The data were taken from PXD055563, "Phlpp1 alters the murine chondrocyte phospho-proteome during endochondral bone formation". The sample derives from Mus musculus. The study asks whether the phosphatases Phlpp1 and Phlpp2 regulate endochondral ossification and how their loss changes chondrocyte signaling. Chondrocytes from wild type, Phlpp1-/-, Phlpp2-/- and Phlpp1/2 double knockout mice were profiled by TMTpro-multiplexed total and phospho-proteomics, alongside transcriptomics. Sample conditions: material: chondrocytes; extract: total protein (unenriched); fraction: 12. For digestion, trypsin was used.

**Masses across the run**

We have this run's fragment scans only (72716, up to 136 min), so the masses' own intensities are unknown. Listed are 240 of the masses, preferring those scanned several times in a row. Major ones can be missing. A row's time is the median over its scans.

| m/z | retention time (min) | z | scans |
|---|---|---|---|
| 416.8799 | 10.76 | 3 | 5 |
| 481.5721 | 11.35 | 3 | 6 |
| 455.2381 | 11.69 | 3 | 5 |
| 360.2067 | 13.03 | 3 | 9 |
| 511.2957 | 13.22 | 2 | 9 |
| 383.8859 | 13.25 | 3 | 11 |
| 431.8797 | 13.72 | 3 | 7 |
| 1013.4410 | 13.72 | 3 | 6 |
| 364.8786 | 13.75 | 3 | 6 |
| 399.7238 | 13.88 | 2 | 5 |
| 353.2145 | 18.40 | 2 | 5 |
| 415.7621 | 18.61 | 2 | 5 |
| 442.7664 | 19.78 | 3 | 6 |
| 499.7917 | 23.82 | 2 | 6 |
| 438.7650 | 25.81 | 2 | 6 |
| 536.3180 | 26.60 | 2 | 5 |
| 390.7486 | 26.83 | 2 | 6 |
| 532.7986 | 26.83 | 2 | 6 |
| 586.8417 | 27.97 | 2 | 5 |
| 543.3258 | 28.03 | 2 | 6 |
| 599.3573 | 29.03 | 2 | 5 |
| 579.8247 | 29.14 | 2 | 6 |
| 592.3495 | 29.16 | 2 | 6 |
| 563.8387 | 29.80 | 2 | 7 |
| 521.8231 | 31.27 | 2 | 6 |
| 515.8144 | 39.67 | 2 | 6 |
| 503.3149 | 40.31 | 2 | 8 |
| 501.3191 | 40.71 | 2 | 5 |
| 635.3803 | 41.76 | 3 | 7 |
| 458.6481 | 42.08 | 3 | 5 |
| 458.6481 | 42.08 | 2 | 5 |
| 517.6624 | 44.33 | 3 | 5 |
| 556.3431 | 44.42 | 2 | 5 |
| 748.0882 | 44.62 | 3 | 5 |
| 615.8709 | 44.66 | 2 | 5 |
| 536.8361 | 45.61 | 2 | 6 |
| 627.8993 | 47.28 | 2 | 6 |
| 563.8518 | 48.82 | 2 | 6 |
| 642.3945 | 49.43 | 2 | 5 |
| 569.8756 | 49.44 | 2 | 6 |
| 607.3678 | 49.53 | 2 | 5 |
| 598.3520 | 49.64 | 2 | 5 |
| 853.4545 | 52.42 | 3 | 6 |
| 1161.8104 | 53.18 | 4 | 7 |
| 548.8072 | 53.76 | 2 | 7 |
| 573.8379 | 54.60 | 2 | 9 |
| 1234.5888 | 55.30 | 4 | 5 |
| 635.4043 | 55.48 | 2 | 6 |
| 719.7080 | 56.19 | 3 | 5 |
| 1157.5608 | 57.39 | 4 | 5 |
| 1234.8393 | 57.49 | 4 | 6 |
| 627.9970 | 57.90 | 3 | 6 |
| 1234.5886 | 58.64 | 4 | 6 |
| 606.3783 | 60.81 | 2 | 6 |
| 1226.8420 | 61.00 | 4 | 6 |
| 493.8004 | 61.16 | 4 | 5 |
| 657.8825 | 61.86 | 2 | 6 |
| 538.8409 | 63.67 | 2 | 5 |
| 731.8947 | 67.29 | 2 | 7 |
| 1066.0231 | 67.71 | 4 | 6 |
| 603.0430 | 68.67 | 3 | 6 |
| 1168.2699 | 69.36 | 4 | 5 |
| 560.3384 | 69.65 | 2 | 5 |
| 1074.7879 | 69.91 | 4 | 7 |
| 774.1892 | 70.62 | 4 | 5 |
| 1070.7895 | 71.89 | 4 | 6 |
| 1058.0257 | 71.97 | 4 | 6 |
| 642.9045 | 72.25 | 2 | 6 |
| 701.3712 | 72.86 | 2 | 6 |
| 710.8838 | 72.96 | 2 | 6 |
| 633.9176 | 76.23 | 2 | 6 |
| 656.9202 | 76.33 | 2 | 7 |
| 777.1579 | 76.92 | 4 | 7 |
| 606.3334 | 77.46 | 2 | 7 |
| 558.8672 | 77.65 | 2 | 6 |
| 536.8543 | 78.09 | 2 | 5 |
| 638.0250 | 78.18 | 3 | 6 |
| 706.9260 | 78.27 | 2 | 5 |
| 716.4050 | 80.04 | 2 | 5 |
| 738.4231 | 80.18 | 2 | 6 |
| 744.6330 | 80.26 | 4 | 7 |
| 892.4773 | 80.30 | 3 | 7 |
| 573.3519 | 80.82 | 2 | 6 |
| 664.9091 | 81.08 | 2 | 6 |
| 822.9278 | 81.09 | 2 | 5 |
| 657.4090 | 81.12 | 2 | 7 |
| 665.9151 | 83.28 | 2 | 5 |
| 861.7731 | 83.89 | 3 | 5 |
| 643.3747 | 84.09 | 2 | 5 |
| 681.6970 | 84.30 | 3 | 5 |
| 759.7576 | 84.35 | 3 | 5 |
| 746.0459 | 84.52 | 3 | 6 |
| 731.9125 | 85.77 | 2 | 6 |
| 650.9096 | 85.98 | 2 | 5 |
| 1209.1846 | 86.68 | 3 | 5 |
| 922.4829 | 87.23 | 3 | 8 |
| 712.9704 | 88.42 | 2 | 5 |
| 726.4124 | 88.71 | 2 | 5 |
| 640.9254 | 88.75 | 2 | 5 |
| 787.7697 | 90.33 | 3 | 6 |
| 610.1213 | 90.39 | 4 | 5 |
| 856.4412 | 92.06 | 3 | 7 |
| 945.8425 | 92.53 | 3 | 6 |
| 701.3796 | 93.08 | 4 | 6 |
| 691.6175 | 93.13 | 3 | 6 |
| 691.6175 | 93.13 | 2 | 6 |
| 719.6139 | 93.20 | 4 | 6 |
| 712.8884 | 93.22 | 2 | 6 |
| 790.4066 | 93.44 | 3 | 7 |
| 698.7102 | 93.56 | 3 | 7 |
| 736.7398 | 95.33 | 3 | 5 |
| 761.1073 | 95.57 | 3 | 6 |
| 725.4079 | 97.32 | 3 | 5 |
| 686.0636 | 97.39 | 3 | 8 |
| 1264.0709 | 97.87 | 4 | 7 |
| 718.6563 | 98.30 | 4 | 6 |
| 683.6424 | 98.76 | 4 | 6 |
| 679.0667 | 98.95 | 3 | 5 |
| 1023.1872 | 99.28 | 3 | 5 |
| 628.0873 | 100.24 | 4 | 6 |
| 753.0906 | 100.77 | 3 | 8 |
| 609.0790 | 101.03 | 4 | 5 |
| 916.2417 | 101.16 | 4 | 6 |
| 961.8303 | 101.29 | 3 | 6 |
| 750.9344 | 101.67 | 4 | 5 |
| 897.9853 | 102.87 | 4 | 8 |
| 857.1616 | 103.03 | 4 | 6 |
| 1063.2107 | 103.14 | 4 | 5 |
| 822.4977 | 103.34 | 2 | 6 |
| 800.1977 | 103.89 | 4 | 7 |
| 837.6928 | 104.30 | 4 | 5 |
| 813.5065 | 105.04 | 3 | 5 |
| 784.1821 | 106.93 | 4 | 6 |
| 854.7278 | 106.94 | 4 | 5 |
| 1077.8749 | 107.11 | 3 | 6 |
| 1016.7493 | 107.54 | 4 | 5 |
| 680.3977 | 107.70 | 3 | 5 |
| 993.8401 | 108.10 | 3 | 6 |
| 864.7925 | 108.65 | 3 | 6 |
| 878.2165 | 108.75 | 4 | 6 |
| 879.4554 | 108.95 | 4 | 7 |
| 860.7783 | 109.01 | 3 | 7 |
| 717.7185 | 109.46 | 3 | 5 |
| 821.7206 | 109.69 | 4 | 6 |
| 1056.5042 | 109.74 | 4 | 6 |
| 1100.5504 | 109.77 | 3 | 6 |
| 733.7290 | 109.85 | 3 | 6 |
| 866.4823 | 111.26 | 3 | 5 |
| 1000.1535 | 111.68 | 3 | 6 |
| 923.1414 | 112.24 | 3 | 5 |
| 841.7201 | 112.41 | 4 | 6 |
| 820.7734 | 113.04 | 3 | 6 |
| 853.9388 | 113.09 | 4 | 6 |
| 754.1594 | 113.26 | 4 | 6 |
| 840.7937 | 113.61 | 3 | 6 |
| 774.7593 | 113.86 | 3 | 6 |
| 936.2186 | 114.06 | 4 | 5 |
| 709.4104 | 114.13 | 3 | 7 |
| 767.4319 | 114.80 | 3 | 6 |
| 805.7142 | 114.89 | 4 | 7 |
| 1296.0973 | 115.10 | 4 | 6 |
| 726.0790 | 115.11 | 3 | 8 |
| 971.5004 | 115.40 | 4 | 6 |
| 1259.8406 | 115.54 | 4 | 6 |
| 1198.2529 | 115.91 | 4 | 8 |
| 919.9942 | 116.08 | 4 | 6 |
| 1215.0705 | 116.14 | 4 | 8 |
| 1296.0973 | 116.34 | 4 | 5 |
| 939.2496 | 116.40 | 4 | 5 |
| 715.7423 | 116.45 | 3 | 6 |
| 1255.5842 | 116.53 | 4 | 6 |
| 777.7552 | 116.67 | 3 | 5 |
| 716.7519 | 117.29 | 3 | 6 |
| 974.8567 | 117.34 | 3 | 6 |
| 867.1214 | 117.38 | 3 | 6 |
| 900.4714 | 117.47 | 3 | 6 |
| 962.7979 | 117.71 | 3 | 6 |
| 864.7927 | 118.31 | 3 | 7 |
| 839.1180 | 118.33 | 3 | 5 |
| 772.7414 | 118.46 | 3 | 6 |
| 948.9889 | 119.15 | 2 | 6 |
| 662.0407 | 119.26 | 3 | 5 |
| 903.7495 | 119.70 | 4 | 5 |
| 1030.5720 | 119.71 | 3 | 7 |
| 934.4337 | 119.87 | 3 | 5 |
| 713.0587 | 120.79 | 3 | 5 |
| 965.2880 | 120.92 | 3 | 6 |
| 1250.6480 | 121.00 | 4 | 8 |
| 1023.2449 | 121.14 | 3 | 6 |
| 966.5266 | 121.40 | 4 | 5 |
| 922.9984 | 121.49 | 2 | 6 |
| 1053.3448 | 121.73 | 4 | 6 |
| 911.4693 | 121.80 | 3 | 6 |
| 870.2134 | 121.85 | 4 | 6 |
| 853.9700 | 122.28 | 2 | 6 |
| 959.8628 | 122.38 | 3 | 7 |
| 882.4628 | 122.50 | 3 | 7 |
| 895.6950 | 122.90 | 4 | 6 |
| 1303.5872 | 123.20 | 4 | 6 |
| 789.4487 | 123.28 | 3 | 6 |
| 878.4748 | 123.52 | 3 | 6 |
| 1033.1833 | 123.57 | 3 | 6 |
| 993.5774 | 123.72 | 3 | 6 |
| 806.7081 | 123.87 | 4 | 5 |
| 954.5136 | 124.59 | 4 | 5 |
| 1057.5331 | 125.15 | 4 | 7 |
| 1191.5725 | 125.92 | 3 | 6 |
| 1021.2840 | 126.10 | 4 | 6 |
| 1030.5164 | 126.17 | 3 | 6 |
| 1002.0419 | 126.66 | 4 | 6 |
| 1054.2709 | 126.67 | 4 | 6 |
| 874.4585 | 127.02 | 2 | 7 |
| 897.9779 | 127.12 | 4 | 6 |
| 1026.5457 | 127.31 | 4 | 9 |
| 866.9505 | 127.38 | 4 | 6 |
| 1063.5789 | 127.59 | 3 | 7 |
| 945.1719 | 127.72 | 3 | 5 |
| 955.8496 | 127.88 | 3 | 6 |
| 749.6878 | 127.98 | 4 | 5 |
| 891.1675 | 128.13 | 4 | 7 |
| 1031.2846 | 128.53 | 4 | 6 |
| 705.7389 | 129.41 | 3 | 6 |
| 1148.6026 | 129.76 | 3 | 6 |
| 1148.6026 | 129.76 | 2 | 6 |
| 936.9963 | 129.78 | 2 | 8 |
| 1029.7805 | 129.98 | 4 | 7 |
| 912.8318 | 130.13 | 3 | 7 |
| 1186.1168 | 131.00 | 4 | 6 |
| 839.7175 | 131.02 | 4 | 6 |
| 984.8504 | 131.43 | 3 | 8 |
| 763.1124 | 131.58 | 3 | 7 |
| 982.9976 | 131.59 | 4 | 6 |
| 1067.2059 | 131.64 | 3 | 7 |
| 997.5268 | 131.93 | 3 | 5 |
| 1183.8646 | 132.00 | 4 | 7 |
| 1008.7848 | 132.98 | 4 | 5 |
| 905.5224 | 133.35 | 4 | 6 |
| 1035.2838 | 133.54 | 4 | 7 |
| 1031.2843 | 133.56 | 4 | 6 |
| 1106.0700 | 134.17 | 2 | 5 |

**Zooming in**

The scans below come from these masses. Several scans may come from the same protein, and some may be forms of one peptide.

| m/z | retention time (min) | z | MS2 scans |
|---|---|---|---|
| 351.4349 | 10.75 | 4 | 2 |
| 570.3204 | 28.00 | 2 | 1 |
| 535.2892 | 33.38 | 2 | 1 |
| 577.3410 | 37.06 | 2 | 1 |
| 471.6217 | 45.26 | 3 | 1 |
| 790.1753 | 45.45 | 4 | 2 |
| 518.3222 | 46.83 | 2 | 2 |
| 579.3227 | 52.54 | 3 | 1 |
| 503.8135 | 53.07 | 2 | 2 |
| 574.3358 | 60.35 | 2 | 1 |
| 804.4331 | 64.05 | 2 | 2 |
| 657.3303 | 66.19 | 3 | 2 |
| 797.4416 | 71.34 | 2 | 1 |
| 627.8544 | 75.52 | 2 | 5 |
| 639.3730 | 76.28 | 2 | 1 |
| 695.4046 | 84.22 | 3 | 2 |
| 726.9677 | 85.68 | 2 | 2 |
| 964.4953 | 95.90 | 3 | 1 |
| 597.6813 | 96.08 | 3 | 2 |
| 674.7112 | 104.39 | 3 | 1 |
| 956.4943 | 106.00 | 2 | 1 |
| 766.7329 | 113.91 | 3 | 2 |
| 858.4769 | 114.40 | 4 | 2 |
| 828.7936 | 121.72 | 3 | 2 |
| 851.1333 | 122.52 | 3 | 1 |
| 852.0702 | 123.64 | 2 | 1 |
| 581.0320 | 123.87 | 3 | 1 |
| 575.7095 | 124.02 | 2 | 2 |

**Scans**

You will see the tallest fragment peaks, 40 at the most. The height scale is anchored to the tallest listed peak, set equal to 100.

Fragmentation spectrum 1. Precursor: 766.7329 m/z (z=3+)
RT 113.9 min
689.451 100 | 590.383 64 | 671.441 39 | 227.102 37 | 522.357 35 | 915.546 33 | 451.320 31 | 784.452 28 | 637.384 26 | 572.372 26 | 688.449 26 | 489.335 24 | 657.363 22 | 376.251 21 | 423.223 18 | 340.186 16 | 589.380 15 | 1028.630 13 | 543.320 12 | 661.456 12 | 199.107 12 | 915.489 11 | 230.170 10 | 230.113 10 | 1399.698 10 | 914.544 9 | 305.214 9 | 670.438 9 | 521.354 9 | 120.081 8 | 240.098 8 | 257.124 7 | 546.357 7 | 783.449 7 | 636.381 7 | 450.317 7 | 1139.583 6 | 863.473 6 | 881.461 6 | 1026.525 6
Interpretation: (tmtpro)-THNLEPYFESFINNLR (highly likely)
Assignments:
ion	m/z
imm(F)	120.081
whole tag	305.214
b2	543.320
b3	657.363
y7	863.473
y9	1139.583
y11	1399.698
Further peaks fit a co-eluting peptide: (tmtpro)-ALTVPELTQQMFDAK(tmtpro)/3 at m/z 767.43, with y1 451.320, b2 489.335, y2 522.357, b3 590.383, y3 637.384, b4 689.451, y4 784.452, y5 915.489, b6 915.546, b7 1028.630

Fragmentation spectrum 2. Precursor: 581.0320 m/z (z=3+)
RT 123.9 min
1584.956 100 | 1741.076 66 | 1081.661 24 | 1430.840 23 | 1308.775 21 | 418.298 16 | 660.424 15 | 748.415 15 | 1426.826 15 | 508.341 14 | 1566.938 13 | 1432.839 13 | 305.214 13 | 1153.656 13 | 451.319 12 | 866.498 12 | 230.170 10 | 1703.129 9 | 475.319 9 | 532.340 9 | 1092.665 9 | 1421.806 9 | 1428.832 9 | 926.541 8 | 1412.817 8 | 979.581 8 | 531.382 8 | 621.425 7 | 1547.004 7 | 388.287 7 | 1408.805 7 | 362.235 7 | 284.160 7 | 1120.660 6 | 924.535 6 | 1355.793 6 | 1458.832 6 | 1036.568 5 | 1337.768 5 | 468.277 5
Interpretation: unidentified

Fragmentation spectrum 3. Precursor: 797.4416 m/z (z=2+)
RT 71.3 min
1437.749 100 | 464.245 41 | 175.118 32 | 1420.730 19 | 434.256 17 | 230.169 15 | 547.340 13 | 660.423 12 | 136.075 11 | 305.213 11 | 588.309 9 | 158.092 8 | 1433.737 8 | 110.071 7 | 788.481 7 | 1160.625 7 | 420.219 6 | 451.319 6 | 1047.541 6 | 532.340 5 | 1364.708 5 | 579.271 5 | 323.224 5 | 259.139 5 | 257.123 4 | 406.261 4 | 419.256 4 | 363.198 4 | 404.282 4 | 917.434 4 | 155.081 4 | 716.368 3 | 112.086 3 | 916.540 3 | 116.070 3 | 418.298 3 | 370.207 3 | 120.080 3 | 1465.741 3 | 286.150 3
Interpretation: (tmtpro)-ELLQQVDTSTR (almost certain)
Assignments:
ion	m/z
imm(R-NH3)	112.086
y1-NH3	158.092
y1	175.118
int QQ	257.123
y2-NH3	259.139
whole tag	305.213
y3	363.198
int LQQ	370.207
a1	406.261
b1	434.256
y4	464.245
b2	547.340
y5	579.271
b3	660.423
b4	788.481
b5	916.540
y8-NH3	917.434
y9	1047.541
y10	1160.625

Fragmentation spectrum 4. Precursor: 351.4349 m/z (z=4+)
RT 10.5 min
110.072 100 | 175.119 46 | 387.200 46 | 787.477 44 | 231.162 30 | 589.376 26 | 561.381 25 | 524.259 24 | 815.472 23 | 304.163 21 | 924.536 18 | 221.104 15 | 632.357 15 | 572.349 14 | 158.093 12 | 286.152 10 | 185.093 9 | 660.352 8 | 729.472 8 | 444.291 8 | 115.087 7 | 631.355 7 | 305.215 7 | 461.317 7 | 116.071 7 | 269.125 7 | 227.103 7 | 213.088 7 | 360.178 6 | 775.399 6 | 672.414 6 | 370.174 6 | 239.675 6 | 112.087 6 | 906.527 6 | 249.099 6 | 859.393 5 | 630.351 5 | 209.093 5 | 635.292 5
Interpretation: (tmtpro)-RQPEHM(ox)ER (almost certain)
Assignments:
ion	m/z
imm(H)	110.072
imm(R-NH3)	112.087
y1-NH3	158.093
y1	175.119
int PE-H2O	209.093
int PE	227.103
b1++	231.162
y2-H2O	286.152
y2	304.163
whole tag	305.215
y3-CH4SO	387.200
b1	461.317
y4-CH4SO	524.259
a2	561.381
b2-NH3	572.349
b2	589.376
a4	787.477
b4	815.472

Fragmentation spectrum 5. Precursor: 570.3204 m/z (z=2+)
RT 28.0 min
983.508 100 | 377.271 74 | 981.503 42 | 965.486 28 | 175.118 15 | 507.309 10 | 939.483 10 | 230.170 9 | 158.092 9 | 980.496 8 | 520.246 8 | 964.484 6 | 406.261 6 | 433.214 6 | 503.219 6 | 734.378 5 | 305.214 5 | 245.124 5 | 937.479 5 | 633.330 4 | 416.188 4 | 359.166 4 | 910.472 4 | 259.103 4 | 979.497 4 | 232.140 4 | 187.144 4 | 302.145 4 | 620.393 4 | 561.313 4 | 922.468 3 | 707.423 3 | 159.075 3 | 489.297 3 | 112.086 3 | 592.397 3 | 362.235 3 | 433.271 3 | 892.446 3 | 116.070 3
Interpretation: (tmtpro)-TTISGGGSR (almost certain)
Assignments:
ion	m/z
imm(R-NH3)	112.086
y1-NH3	158.092
y1	175.118
y2-NH3	245.124
int SGGG	259.103
y3-NH3	302.145
whole tag	305.214
y4-NH3	359.166
b1	406.261
y5-NH3	416.188
y5	433.214
b2-H2O	489.297
y6-NH3	503.219
b2	507.309
y6	520.246
p-H2O++	561.313
a3	592.397
b3	620.393
y7	633.330
b4	707.423
y8	734.378

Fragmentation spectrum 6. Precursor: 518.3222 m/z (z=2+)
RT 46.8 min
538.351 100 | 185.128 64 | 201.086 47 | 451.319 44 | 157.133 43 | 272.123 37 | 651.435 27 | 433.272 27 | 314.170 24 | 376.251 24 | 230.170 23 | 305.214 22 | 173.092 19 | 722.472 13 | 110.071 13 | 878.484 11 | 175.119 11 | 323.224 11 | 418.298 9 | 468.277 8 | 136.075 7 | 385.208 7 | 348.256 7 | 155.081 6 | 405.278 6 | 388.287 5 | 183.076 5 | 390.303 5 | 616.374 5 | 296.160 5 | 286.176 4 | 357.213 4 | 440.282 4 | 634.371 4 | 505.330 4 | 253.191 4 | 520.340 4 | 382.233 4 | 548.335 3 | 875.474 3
Interpretation: IAEALSK(tmtpro) (almost certain)
Assignments:
ion	m/z
a2	157.133
int AE-CO	173.092
int AE-H2O	183.076
b2	185.128
int AE	201.086
int AEA	272.123
a3	286.176
b3-H2O	296.160
whole tag	305.214
b3	314.170
a4	357.213
b4	385.208
y1	451.319
y2-H2O	520.340
y2	538.351
y3	651.435
y4	722.472

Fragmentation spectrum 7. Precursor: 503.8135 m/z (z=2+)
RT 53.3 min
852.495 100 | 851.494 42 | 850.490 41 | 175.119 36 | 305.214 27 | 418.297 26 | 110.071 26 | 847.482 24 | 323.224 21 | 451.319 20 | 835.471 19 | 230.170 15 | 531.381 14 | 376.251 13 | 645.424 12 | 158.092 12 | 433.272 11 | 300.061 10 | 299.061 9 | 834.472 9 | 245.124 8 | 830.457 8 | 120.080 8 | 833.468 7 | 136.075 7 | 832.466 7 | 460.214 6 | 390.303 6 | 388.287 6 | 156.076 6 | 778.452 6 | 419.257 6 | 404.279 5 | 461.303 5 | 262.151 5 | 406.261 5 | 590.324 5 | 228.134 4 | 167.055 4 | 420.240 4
Interpretation: none found

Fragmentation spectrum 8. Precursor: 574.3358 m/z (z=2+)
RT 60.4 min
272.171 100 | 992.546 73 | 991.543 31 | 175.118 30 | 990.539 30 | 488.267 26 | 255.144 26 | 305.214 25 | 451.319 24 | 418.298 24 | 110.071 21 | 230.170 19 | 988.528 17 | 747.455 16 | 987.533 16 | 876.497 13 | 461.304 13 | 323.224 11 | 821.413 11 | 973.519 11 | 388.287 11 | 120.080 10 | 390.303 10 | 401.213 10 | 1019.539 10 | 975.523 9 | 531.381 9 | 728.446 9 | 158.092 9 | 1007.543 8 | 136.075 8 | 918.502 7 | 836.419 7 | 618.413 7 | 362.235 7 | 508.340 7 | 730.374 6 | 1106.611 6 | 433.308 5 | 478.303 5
Interpretation: (tmtpro)-ILSEEPR (almost certain)
Assignments:
ion	m/z
y1-NH3	158.092
y1	175.118
y2-NH3	255.144
y2	272.171
whole tag	305.214
a1	390.303
y3	401.213
b1	418.298
b2	531.381
b3	618.413
y6	730.374
b4	747.455
b5	876.497

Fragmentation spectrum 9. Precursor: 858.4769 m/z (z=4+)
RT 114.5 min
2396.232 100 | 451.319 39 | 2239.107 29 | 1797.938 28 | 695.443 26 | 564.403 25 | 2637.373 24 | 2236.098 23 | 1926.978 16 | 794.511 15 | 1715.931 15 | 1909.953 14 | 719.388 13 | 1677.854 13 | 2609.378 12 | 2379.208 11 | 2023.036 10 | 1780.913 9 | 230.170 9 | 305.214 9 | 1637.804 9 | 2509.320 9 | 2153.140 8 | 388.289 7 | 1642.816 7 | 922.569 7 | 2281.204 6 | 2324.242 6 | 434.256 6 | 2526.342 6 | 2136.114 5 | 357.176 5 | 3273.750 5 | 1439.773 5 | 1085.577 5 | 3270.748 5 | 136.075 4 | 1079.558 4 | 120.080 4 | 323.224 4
Interpretation: (tmtpro)-EVADEVTRPRPAGDELLQDIQVMLK(tmtpro) (almost certain)
Assignments:
ion	m/z
whole tag	305.214
int LQD	357.176
b1	434.256
y1	451.319
y2	564.403
y3	695.443
b4	719.388
y4	794.511
y5	922.569
b14-NH3	1780.913
b14	1797.938
b15-NH3	1909.953
b15	1926.978
b16-NH3	2023.036
b17-NH3	2136.114
b17	2153.140
b18	2281.204
b19-NH3	2379.208
b19	2396.232
b20	2509.320
a21	2609.378
b21	2637.373

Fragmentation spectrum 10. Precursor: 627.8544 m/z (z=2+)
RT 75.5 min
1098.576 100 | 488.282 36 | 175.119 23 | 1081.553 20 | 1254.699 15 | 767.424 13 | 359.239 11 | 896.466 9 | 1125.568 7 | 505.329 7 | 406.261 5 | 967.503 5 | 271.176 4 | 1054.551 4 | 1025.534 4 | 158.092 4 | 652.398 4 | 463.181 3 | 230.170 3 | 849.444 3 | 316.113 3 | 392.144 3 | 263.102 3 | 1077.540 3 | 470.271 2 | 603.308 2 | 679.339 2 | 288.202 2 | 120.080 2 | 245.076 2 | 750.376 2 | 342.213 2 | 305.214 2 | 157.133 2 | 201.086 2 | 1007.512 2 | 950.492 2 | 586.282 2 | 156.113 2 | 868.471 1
Interpretation: (tmtpro)-TVFDEAIR (almost certain)
Assignments:
ion	m/z
imm(F)	120.080
y1-NH3	158.092
y1	175.119
int EA	201.086
int DE	245.076
int FD	263.102
y2-NH3	271.176
y2	288.202
whole tag	305.214
int DEA	316.113
y3-NH3	342.213
y3	359.239
int FDE	392.144
b1	406.261
int FDEA	463.181
y4-H2O	470.271
y4	488.282
b2	505.329
y5-NH3	586.282
y5	603.308
b3	652.398
y6	750.376
b4	767.424
y7	849.444
a5	868.471
b5	896.466
b6	967.503
p	1254.699

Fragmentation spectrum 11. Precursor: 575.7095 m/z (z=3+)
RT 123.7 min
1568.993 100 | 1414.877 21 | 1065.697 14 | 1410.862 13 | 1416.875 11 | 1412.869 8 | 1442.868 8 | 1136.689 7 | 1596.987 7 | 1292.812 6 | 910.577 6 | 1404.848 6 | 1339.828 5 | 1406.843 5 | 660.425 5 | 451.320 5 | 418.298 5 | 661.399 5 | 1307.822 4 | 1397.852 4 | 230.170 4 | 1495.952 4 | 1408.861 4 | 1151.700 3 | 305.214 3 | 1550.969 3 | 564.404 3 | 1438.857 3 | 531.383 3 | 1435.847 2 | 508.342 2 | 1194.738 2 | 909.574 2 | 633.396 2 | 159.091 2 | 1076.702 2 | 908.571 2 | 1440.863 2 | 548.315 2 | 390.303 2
Interpretation: unidentified

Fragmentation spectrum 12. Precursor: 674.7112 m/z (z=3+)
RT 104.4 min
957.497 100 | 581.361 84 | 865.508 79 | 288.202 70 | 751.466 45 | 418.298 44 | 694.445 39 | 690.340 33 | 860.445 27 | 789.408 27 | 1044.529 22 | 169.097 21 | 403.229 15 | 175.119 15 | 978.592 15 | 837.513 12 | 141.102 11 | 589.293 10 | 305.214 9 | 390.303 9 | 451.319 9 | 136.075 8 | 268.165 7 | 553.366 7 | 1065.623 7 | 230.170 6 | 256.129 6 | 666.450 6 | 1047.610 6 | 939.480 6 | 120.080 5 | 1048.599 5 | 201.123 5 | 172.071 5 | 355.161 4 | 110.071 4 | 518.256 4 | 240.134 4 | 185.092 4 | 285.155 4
Interpretation: (tmtpro)-LYIGNLSPAVTADDLR (almost certain)
Assignments:
ion	m/z
imm(Y)	136.075
int PA-CO	141.102
int PA	169.097
int GN	172.071
y1	175.119
int SP	185.092
int LS	201.123
int SPA	256.129
int PAV	268.165
int IGN	285.155
y2	288.202
whole tag	305.214
a1	390.303
y3	403.229
b1	418.298
y4	518.256
a2	553.366
b2	581.361
y5	589.293
a3	666.450
y6	690.340
b3	694.445
b4	751.466
y7	789.408
a5	837.513
y8	860.445
b5	865.508
y9-H2O	939.480
y9	957.497
b6	978.592
y10	1044.529
b7-H2O	1047.610
b7-NH3	1048.599
b7	1065.623

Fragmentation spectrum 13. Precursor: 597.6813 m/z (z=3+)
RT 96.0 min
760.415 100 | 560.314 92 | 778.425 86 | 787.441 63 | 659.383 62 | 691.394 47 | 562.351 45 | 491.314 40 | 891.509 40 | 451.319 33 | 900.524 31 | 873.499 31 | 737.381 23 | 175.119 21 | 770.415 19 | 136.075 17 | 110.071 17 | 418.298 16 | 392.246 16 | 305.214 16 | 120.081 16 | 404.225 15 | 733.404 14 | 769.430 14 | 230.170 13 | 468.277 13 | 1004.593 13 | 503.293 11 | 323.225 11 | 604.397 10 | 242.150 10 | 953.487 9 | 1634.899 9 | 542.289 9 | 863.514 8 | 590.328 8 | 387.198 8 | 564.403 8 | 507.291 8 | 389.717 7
Interpretation: (tmtpro)-SVAESLLQVGVTQR (almost certain)
Assignments:
ion	m/z
y1	175.119
int LQ	242.150
whole tag	305.214
y3-NH3	387.198
b1	392.246
y3	404.225
b2	491.314
y4	503.293
y5	560.314
b3	562.351
y6	659.383
b4	691.394
b5-H2O	760.415
y7-H2O	769.430
y7-NH3	770.415
b5	778.425
y7	787.441
a6	863.514
b6-H2O	873.499
b6	891.509
y8	900.524
b7	1004.593

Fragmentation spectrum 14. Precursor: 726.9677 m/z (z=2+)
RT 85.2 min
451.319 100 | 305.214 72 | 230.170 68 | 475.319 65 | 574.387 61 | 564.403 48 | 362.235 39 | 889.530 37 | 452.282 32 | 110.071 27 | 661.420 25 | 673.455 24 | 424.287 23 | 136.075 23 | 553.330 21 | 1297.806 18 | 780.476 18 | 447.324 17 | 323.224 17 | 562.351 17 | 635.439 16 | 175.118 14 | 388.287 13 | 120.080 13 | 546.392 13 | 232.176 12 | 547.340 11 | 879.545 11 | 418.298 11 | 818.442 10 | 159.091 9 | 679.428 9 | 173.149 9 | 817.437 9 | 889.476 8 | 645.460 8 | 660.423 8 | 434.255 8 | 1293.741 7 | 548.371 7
Interpretation: (tmtpro)-GLVVTDIK(tmtpro) (almost certain)
Assignments:
ion	m/z
whole tag	305.214
b1	362.235
a2	447.324
y1	451.319
b2	475.319
a3	546.392
y2	564.403
b3	574.387
a4	645.460
y3-H2O	661.420
b4	673.455
y3	679.428
y4	780.476
y5	879.545
b6	889.530

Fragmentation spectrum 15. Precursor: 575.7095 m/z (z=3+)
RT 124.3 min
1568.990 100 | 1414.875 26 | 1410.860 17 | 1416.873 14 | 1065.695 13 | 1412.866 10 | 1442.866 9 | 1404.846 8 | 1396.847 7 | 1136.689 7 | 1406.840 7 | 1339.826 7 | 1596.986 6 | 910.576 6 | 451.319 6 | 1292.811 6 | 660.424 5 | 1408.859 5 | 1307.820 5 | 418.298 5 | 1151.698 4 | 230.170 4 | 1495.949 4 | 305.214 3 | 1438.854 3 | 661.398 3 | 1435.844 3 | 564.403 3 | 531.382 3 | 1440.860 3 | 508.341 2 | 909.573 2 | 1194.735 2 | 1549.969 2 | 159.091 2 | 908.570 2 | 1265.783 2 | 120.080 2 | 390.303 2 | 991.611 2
Interpretation: no peptide assigned

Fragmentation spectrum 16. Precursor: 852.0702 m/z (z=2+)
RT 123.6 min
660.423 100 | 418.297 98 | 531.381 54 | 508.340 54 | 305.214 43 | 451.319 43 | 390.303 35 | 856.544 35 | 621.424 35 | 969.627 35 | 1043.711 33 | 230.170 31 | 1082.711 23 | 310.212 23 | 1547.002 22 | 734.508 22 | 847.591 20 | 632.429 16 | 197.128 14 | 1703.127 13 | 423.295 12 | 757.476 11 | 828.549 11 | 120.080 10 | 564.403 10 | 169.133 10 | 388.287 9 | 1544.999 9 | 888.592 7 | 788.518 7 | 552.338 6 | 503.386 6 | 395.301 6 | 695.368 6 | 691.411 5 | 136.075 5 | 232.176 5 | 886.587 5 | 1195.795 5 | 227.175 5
Interpretation: (tmtpro)-LLEPVLLLGK(tmtpro) (almost certain)
Assignments:
ion	m/z
int PV-CO	169.133
int PV	197.128
int LL	227.175
whole tag	305.214
int PVL	310.212
a1	390.303
b1	418.297
int PVLL	423.295
y1	451.319
a2	503.386
y2	508.340
b2	531.381
y3	621.424
a3	632.429
b3	660.423
y4	734.508
b4	757.476
a5	828.549
y5	847.591
b5	856.544
b6	969.627
y7	1043.711
b7	1082.711
b8	1195.795
p	1703.127

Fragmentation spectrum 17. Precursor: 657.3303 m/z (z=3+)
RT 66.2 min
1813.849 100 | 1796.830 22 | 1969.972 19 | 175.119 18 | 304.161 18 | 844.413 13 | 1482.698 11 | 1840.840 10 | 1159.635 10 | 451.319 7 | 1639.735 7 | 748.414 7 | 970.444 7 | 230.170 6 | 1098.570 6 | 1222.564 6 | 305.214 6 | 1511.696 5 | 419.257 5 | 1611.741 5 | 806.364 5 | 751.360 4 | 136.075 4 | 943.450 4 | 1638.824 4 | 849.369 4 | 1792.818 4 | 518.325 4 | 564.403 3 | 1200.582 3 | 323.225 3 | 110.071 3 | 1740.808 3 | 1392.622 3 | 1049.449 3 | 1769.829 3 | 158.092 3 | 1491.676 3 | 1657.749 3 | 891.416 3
Interpretation: (tmtpro)-NVTELNEPLSNEER + a sodium ion in place of a proton (+21.982 Da) (site open) (about even)
Assignments:
ion	m/z
y1-NH3	158.092
y1	175.119
y2	304.161
whole tag	305.214
b1	419.257
b2	518.325
b4	748.414
y7	844.413
y10	1222.564
p	1969.972

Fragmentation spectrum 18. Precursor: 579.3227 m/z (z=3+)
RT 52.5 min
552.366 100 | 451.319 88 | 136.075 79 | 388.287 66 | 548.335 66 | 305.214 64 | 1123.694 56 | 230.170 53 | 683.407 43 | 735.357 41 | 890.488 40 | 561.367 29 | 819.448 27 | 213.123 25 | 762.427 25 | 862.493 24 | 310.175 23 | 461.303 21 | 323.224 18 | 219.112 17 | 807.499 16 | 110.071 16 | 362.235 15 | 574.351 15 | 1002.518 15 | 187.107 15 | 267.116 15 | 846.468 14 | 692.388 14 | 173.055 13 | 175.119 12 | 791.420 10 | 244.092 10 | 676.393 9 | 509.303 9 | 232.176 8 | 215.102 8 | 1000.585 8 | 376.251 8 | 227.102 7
Interpretation: K(tmtpro)DVDGAYMTK(tmtpro) (highly likely)
Assignments:
ion	m/z
imm(Y)	136.075
int DG	173.055
int DV-CO	187.107
int DV	215.102
int DGA	244.092
whole tag	305.214
y1	451.319
b2	548.335
y2	552.366
y3	683.407
b4	762.427
b5	819.448
y4	846.468
a6	862.493
b6	890.488

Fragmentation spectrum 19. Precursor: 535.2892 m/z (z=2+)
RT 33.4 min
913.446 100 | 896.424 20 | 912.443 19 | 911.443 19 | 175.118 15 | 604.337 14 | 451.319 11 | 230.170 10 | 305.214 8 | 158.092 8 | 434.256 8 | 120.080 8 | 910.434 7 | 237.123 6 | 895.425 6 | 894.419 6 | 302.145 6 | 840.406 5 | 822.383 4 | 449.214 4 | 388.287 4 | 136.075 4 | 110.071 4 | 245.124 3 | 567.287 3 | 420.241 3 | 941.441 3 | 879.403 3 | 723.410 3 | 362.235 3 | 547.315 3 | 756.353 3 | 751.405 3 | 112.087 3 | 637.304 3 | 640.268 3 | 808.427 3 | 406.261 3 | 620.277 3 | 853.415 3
Interpretation: (tmtpro)-GAGGGFGSR (almost certain)
Assignments:
ion	m/z
imm(R-NH3)	112.087
imm(F)	120.080
y1-NH3	158.092
y1	175.118
y2-NH3	245.124
y3-NH3	302.145
whole tag	305.214
b1	362.235
y4-NH3	449.214
b4	547.315
b5	604.337
y7-NH3	620.277
y7	637.304
a6	723.410
b6	751.405
b7	808.427

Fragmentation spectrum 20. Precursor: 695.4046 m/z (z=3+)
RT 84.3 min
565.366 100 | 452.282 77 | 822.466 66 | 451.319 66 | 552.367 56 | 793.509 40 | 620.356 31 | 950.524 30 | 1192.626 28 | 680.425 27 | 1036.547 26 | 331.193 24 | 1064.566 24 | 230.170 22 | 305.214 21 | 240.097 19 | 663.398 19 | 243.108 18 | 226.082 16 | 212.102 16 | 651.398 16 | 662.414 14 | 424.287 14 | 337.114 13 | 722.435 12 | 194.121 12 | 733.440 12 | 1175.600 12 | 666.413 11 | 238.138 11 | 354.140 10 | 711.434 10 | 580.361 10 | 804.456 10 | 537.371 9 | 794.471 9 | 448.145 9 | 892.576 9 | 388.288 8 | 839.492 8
Interpretation: (tmtpro)-FLEQQNQVLQTK(tmtpro) (almost certain)
Assignments:
ion	m/z
int QN	243.108
whole tag	305.214
a1	424.287
y1	451.319
b1	452.282
a2	537.371
y2	552.367
b2	565.366
y3-H2O	662.414
y3-NH3	663.398
a3	666.413
y3	680.425
y4	793.509
a4	794.471
b4-H2O	804.456
b4	822.466
y5	892.576
b5	950.524
b6	1064.566
b7-NH3	1175.600
b7	1192.626

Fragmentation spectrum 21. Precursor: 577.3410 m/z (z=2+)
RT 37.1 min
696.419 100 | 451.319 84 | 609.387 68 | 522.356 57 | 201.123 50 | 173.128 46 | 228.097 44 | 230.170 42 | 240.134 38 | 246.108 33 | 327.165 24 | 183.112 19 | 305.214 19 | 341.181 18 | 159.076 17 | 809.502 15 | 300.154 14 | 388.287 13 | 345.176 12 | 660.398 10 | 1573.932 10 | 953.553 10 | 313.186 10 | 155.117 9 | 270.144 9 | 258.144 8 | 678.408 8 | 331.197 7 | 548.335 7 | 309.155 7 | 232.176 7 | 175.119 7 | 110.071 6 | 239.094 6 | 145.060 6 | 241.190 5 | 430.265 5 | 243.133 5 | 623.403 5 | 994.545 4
Interpretation: VTGSLSSAK(tmtpro) (almost certain)
Assignments:
ion	m/z
int GS	145.060
int TG	159.076
a2	173.128
b2-H2O	183.112
b2	201.123
int TGS-H2O	228.097
b3-H2O	240.134
int TGS	246.108
b3	258.144
whole tag	305.214
b4-H2O	327.165
b4	345.176
y1	451.319
y2	522.356
y3	609.387
y4-H2O	678.408
y4	696.419
y5	809.502
y7	953.553

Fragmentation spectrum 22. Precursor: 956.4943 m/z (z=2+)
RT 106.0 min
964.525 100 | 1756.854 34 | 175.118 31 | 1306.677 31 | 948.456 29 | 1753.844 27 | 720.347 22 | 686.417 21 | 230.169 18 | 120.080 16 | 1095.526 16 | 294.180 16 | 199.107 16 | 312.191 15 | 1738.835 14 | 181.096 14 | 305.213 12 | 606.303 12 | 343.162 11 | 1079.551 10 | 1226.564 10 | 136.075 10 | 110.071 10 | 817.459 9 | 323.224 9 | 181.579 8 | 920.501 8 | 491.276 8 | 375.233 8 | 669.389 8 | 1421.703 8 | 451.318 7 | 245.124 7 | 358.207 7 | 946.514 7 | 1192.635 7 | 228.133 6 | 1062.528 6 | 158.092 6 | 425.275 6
Interpretation: (tmtpro)-GEDNIDFMPTILSR (almost certain)
Assignments:
ion	m/z
imm(F)	120.080
y1-NH3	158.092
y1	175.118
int PT-H2O	181.096
int PT	199.107
int NI	228.133
y2-NH3	245.124
int PTI-H2O	294.180
whole tag	305.213
int PTI	312.191
int DNI	343.162
y3-NH3	358.207
y3	375.233
int PTIL	425.275
b2	491.276
b3	606.303
y6-NH3	669.389
y6	686.417
b4	720.347
y7	817.459
y8-H2O	946.514
b6	948.456
y8	964.525
y9-NH3	1062.528
y9	1079.551
b7	1095.526
y10	1192.635
b8	1226.564
y11	1306.677
y12	1421.703

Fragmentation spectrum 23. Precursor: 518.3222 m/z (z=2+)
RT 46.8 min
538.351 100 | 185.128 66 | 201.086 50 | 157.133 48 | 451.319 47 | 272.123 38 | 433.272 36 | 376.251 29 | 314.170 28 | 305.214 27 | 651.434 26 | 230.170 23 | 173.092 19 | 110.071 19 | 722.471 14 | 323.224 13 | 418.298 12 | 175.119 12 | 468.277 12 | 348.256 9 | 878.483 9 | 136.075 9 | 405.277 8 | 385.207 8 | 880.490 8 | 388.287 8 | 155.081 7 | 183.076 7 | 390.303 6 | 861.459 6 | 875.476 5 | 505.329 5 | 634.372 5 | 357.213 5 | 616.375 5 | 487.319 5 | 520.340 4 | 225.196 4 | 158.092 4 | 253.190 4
Same precursor as scan 6 and at about the same time. Shared peaks include scan 6's b2, b3, b4, y1, y2, y3 and y4.
Interpretation: IAEALSK(tmtpro) (almost certain)
Assignments:
ion	m/z
a2	157.133
int AE-CO	173.092
int AE-H2O	183.076
b2	185.128
int AE	201.086
int AEA	272.123
whole tag	305.214
b3	314.170
a4	357.213
b4	385.207
y1	451.319
y2-H2O	520.340
y2	538.351
y3	651.434
y4	722.471

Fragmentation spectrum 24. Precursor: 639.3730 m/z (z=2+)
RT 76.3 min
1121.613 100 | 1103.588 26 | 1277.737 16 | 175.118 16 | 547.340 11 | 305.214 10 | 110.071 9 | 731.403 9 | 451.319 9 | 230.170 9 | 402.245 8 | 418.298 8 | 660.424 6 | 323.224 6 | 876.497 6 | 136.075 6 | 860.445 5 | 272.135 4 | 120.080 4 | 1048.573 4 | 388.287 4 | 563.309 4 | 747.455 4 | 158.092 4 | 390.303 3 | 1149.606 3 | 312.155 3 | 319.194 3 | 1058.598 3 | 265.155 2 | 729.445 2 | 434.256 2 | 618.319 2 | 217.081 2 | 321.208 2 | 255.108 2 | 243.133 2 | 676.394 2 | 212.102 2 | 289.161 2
Interpretation: (tmtpro)-IEISELNR (almost certain)
Assignments:
ion	m/z
y1-NH3	158.092
y1	175.118
y2-NH3	272.135
y2	289.161
whole tag	305.214
a1	390.303
y3	402.245
b1	418.298
b2	547.340
y5	618.319
b3	660.424
b4-H2O	729.445
y6	731.403
b4	747.455
y7	860.445
b5	876.497
p	1277.737

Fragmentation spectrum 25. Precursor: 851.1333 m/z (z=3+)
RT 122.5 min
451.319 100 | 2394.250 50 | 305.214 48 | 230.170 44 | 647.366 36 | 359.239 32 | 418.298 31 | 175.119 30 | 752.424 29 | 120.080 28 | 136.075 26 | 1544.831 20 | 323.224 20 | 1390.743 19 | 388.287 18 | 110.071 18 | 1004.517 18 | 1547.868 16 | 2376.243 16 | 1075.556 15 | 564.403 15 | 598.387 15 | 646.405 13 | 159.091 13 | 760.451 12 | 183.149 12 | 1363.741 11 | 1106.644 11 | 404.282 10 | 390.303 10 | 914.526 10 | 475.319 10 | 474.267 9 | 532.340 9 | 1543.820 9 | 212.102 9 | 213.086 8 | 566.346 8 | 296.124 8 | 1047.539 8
Interpretation: (tmtpro)-LNDLEDALQQ(deam)AK(tmtpro)EDLAR (about even) or (tmtpro)-LNDLEDALQ(deam)QAK(tmtpro)EDLAR (about even)
Assignments, taking the likeliest candidate:
ion	m/z
y1	175.119
whole tag	305.214
y3	359.239
a1	390.303
b1	418.298
y4	474.267
b2	532.340
b3	647.366
b4	760.451
b6	1004.517
b7	1075.556
y7	1106.644
y9	1363.741
y11	1547.868

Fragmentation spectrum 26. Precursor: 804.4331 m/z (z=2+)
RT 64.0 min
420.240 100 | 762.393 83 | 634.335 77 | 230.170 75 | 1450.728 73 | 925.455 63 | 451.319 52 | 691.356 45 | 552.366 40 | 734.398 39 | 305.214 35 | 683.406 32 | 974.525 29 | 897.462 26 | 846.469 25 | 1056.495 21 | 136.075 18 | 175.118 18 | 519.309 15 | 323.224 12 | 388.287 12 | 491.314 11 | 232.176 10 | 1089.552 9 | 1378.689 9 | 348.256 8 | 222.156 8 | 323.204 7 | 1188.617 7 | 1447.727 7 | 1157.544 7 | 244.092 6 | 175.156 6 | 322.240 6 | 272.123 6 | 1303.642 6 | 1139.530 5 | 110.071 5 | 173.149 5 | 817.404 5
Relative to scan 18, the neutral mass is about 128.09 Da lighter. The peaks in common include that scan's y1, y2, y3 and y4. Shifted by that mass: that scan's b2 to 420.240 (b1 here), b4 to 634.335 (b3 here), b5 to 691.356 (b4 here), b6 to 762.393 (b5 here).
Interpretation: (tmtpro)-DVDGAYMTK(tmtpro) (almost certain)
Assignments:
ion	m/z
imm(Y)	136.075
int DGA	244.092
int VDG	272.123
whole tag	305.214
b1	420.240
y1	451.319
a2	491.314
b2	519.309
y2	552.366
b3	634.335
y3	683.406
b4	691.356
a5	734.398
b5	762.393
y4	846.469
a6	897.462
b6	925.455
y6	974.525
b7	1056.495
y7	1089.552
b8-H2O	1139.530
b8	1157.544
y8	1188.617

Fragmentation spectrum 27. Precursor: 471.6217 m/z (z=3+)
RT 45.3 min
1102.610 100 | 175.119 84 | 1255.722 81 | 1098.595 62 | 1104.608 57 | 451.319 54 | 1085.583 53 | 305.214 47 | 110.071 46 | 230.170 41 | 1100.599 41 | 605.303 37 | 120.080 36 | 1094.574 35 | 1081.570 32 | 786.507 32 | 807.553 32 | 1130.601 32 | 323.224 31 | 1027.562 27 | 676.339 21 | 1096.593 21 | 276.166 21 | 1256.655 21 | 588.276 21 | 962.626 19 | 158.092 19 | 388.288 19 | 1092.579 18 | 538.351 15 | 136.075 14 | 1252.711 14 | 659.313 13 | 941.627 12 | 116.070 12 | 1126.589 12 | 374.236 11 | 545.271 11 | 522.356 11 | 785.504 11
Interpretation: (tmtpro)-K(tmtpro)APGFER (almost certain)
Assignments:
ion	m/z
imm(F)	120.080
y1-NH3	158.092
y1	175.119
whole tag	305.214
y5-NH3	588.276
y5	605.303
y6-NH3	659.313
y6	676.339
b4	962.626

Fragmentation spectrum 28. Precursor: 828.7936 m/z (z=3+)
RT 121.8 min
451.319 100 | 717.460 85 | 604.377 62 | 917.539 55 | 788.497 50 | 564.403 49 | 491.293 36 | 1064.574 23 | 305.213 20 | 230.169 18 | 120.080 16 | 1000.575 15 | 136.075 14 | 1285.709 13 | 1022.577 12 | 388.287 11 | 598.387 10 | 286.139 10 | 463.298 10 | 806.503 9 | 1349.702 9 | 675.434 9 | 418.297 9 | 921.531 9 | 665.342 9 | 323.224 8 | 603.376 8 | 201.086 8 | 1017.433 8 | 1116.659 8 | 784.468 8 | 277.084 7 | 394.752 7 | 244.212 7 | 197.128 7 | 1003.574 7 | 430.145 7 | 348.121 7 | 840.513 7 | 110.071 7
Interpretation: (tmtpro)-WLLAEM(ox)LGDLTDNQLK(tmtpro) (almost certain)
Assignments:
ion	m/z
int AE	201.086
int EM(ox)	277.084
int LGD	286.139
whole tag	305.213
int AEM(ox)	348.121
y1	451.319
a1	463.298
b1	491.293
y2	564.403
b2	604.377
y3-NH3	675.434
b3	717.460
b4	788.497
y4	806.503
b5	917.539
y5	921.531
b6-CH4SO	1000.575
y6	1022.577
b6	1064.574
b9-CH4SO	1285.709
b9	1349.702

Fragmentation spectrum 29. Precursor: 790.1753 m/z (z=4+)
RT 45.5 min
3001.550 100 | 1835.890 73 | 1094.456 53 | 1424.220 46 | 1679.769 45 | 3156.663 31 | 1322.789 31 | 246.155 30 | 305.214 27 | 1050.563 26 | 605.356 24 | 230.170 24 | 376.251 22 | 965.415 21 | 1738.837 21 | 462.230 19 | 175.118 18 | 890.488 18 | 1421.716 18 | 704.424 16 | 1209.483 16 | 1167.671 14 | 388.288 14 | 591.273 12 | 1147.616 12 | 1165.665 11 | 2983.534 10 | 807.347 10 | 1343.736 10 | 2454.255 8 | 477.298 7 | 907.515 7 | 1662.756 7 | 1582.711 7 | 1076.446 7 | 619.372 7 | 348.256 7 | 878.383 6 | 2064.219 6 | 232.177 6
Interpretation: (tmtpro)-ATQVGEK(tmtpro)PPK(tmtpro)DESASEESEAR (almost certain)
Assignments:
ion	m/z
y1	175.118
y2	246.155
whole tag	305.214
a1	348.256
b1	376.251
y4	462.230
b2	477.298
y5	591.273
b3	605.356
int GEK(tmtpro)	619.372
b4	704.424
y7	807.347
y8	878.383
b6	890.488
y9	965.415
y10-H2O	1076.446
y10	1094.456
y11	1209.483
b7	1322.789
y13	1738.837
y14	1835.890
b11	2064.219
y17	2454.255

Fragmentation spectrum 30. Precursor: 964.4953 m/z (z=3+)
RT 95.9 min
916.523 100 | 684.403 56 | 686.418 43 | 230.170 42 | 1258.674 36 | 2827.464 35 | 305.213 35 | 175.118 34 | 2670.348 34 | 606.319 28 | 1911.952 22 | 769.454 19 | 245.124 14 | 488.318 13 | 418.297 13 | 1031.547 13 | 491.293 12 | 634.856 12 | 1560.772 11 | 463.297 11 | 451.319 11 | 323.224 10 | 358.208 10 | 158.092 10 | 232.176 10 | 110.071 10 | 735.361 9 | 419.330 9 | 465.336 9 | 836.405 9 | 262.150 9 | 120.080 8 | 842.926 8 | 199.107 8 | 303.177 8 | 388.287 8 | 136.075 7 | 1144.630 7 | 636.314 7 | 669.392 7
Interpretation: (tmtpro)-WDETK(tmtpro)GEDNIDFM(ox)PTILSR (almost certain)
Assignments:
ion	m/z
imm(F)	120.080
y1-NH3	158.092
y1	175.118
y2-NH3	245.124
y2	262.150
whole tag	305.213
y3-NH3	358.208
a1	463.297
y4	488.318
b1	491.293
b2	606.319
b5++	634.856
y6-NH3	669.392
y6	686.418
b3	735.361
y7-CH4SO	769.454
b4	836.405
y8-CH4SO	916.523
y9-CH4SO	1031.547
y10-CH4SO	1144.630
y11-CH4SO	1258.674
b11	1911.952

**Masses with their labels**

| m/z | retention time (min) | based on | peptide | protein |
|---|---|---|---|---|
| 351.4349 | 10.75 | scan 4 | (tmtpro)-RQPEHM(ox)ER | Vasp |
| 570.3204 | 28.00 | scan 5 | (tmtpro)-TTISGGGSR | KRT1 of Homo sapiens (or a close relative), a contaminant |
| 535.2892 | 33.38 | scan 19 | (tmtpro)-GAGGGFGSR | KRT1 of Homo sapiens (or a close relative), a contaminant |
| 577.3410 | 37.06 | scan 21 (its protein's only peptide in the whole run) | VTGSLSSAK(tmtpro) | Fen1 (rests on one peptide) |
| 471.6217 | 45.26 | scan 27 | (tmtpro)-K(tmtpro)APGFER | Unk |
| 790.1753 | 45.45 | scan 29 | (tmtpro)-ATQVGEK(tmtpro)PPK(tmtpro)DESASEESEAR | Vasp |
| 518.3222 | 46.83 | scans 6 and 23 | IAEALSK(tmtpro) | Mcm5 |
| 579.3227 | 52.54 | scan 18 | K(tmtpro)DVDGAYMTK(tmtpro) | KRT1 of Homo sapiens (or a close relative), a contaminant |
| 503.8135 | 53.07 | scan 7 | unknown | - |
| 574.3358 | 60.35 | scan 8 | (tmtpro)-ILSEEPR | Unk |
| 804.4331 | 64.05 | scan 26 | (tmtpro)-DVDGAYMTK(tmtpro) | KRT1 of Homo sapiens (or a close relative), a contaminant |
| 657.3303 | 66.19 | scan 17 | (tmtpro)-NVTELNEPLSNEER plus a sodium ion in place of a proton (+21.982 Da), site not determined (only a guess) | Ywhag, if the peptide is right |
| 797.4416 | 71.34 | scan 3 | (tmtpro)-ELLQQVDTSTR | KRT1 of Homo sapiens (or a close relative), a contaminant |
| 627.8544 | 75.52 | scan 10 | (tmtpro)-TVFDEAIR | Rac1 (or a close relative) |
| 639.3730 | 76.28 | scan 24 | (tmtpro)-IEISELNR | KRT1 of Homo sapiens (or a close relative), a contaminant |
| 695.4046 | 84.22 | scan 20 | (tmtpro)-FLEQQNQVLQTK(tmtpro) | KRT1 of Homo sapiens (or a close relative), a contaminant |
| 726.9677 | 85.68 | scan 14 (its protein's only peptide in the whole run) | (tmtpro)-GLVVTDIK(tmtpro) | Chid1 (rests on one peptide) |
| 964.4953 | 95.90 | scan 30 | (tmtpro)-WDETK(tmtpro)GEDNIDFM(ox)PTILSR | Mcm5 |
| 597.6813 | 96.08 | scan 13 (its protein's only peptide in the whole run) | (tmtpro)-SVAESLLQVGVTQR | Pcyox1l (rests on one peptide) |
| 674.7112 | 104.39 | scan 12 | (tmtpro)-LYIGNLSPAVTADDLR | Igf2bp2 |
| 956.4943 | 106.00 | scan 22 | (tmtpro)-GEDNIDFMPTILSR | Mcm5 |
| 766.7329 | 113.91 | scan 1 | (tmtpro)-THNLEPYFESFINNLR | KRT1 of Homo sapiens (or a close relative), a contaminant |
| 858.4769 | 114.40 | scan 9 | (tmtpro)-EVADEVTRPRPAGDELLQDIQVMLK(tmtpro) | Mcm5 |
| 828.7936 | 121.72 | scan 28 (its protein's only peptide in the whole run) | (tmtpro)-WLLAEM(ox)LGDLTDNQLK(tmtpro) | Eif3k (rests on one peptide) |
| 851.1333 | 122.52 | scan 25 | (tmtpro)-LNDLEDALQQ(deam)AK(tmtpro)EDLAR (site uncertain) | KRT1 of Homo sapiens (or a close relative), a contaminant |
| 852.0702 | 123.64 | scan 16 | (tmtpro)-LLEPVLLLGK(tmtpro) | Rps16 |
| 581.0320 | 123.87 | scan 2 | unknown | - |
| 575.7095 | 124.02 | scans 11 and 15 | unknown | - |

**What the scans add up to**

- Scans 1, 3, 5, 18, 19, 20, 24, 25 and 26: 9 peptides of Keratin, type II cytoskeletal 1 (KRT1, P04264, Homo sapiens), a common contaminant. These scans cover residues 57-65, 200-211, 213-239, 289-298, 396-403, 444-460 and 510-518 of its 644 residues. 1 of the peptides could also come from a close relative.
- Scans 4 and 29: 2 peptides of Vasodilator-stimulated phosphoprotein (Vasp, P70460). These scans cover residues 143-150 and 273-293 of its 375 residues.
- Scans 6, 9, 22, 23 and 30: 4 peptides of DNA replication licensing factor MCM5 (Mcm5, P49718). These scans cover residues 105-129, 495-513 and 619-625 of its 734 residues.
- Scans 8 and 27: 2 peptides of RING finger protein unkempt homolog (Unk, Q8BL48). These scans cover residues 199-205 and 414-420 of its 810 residues.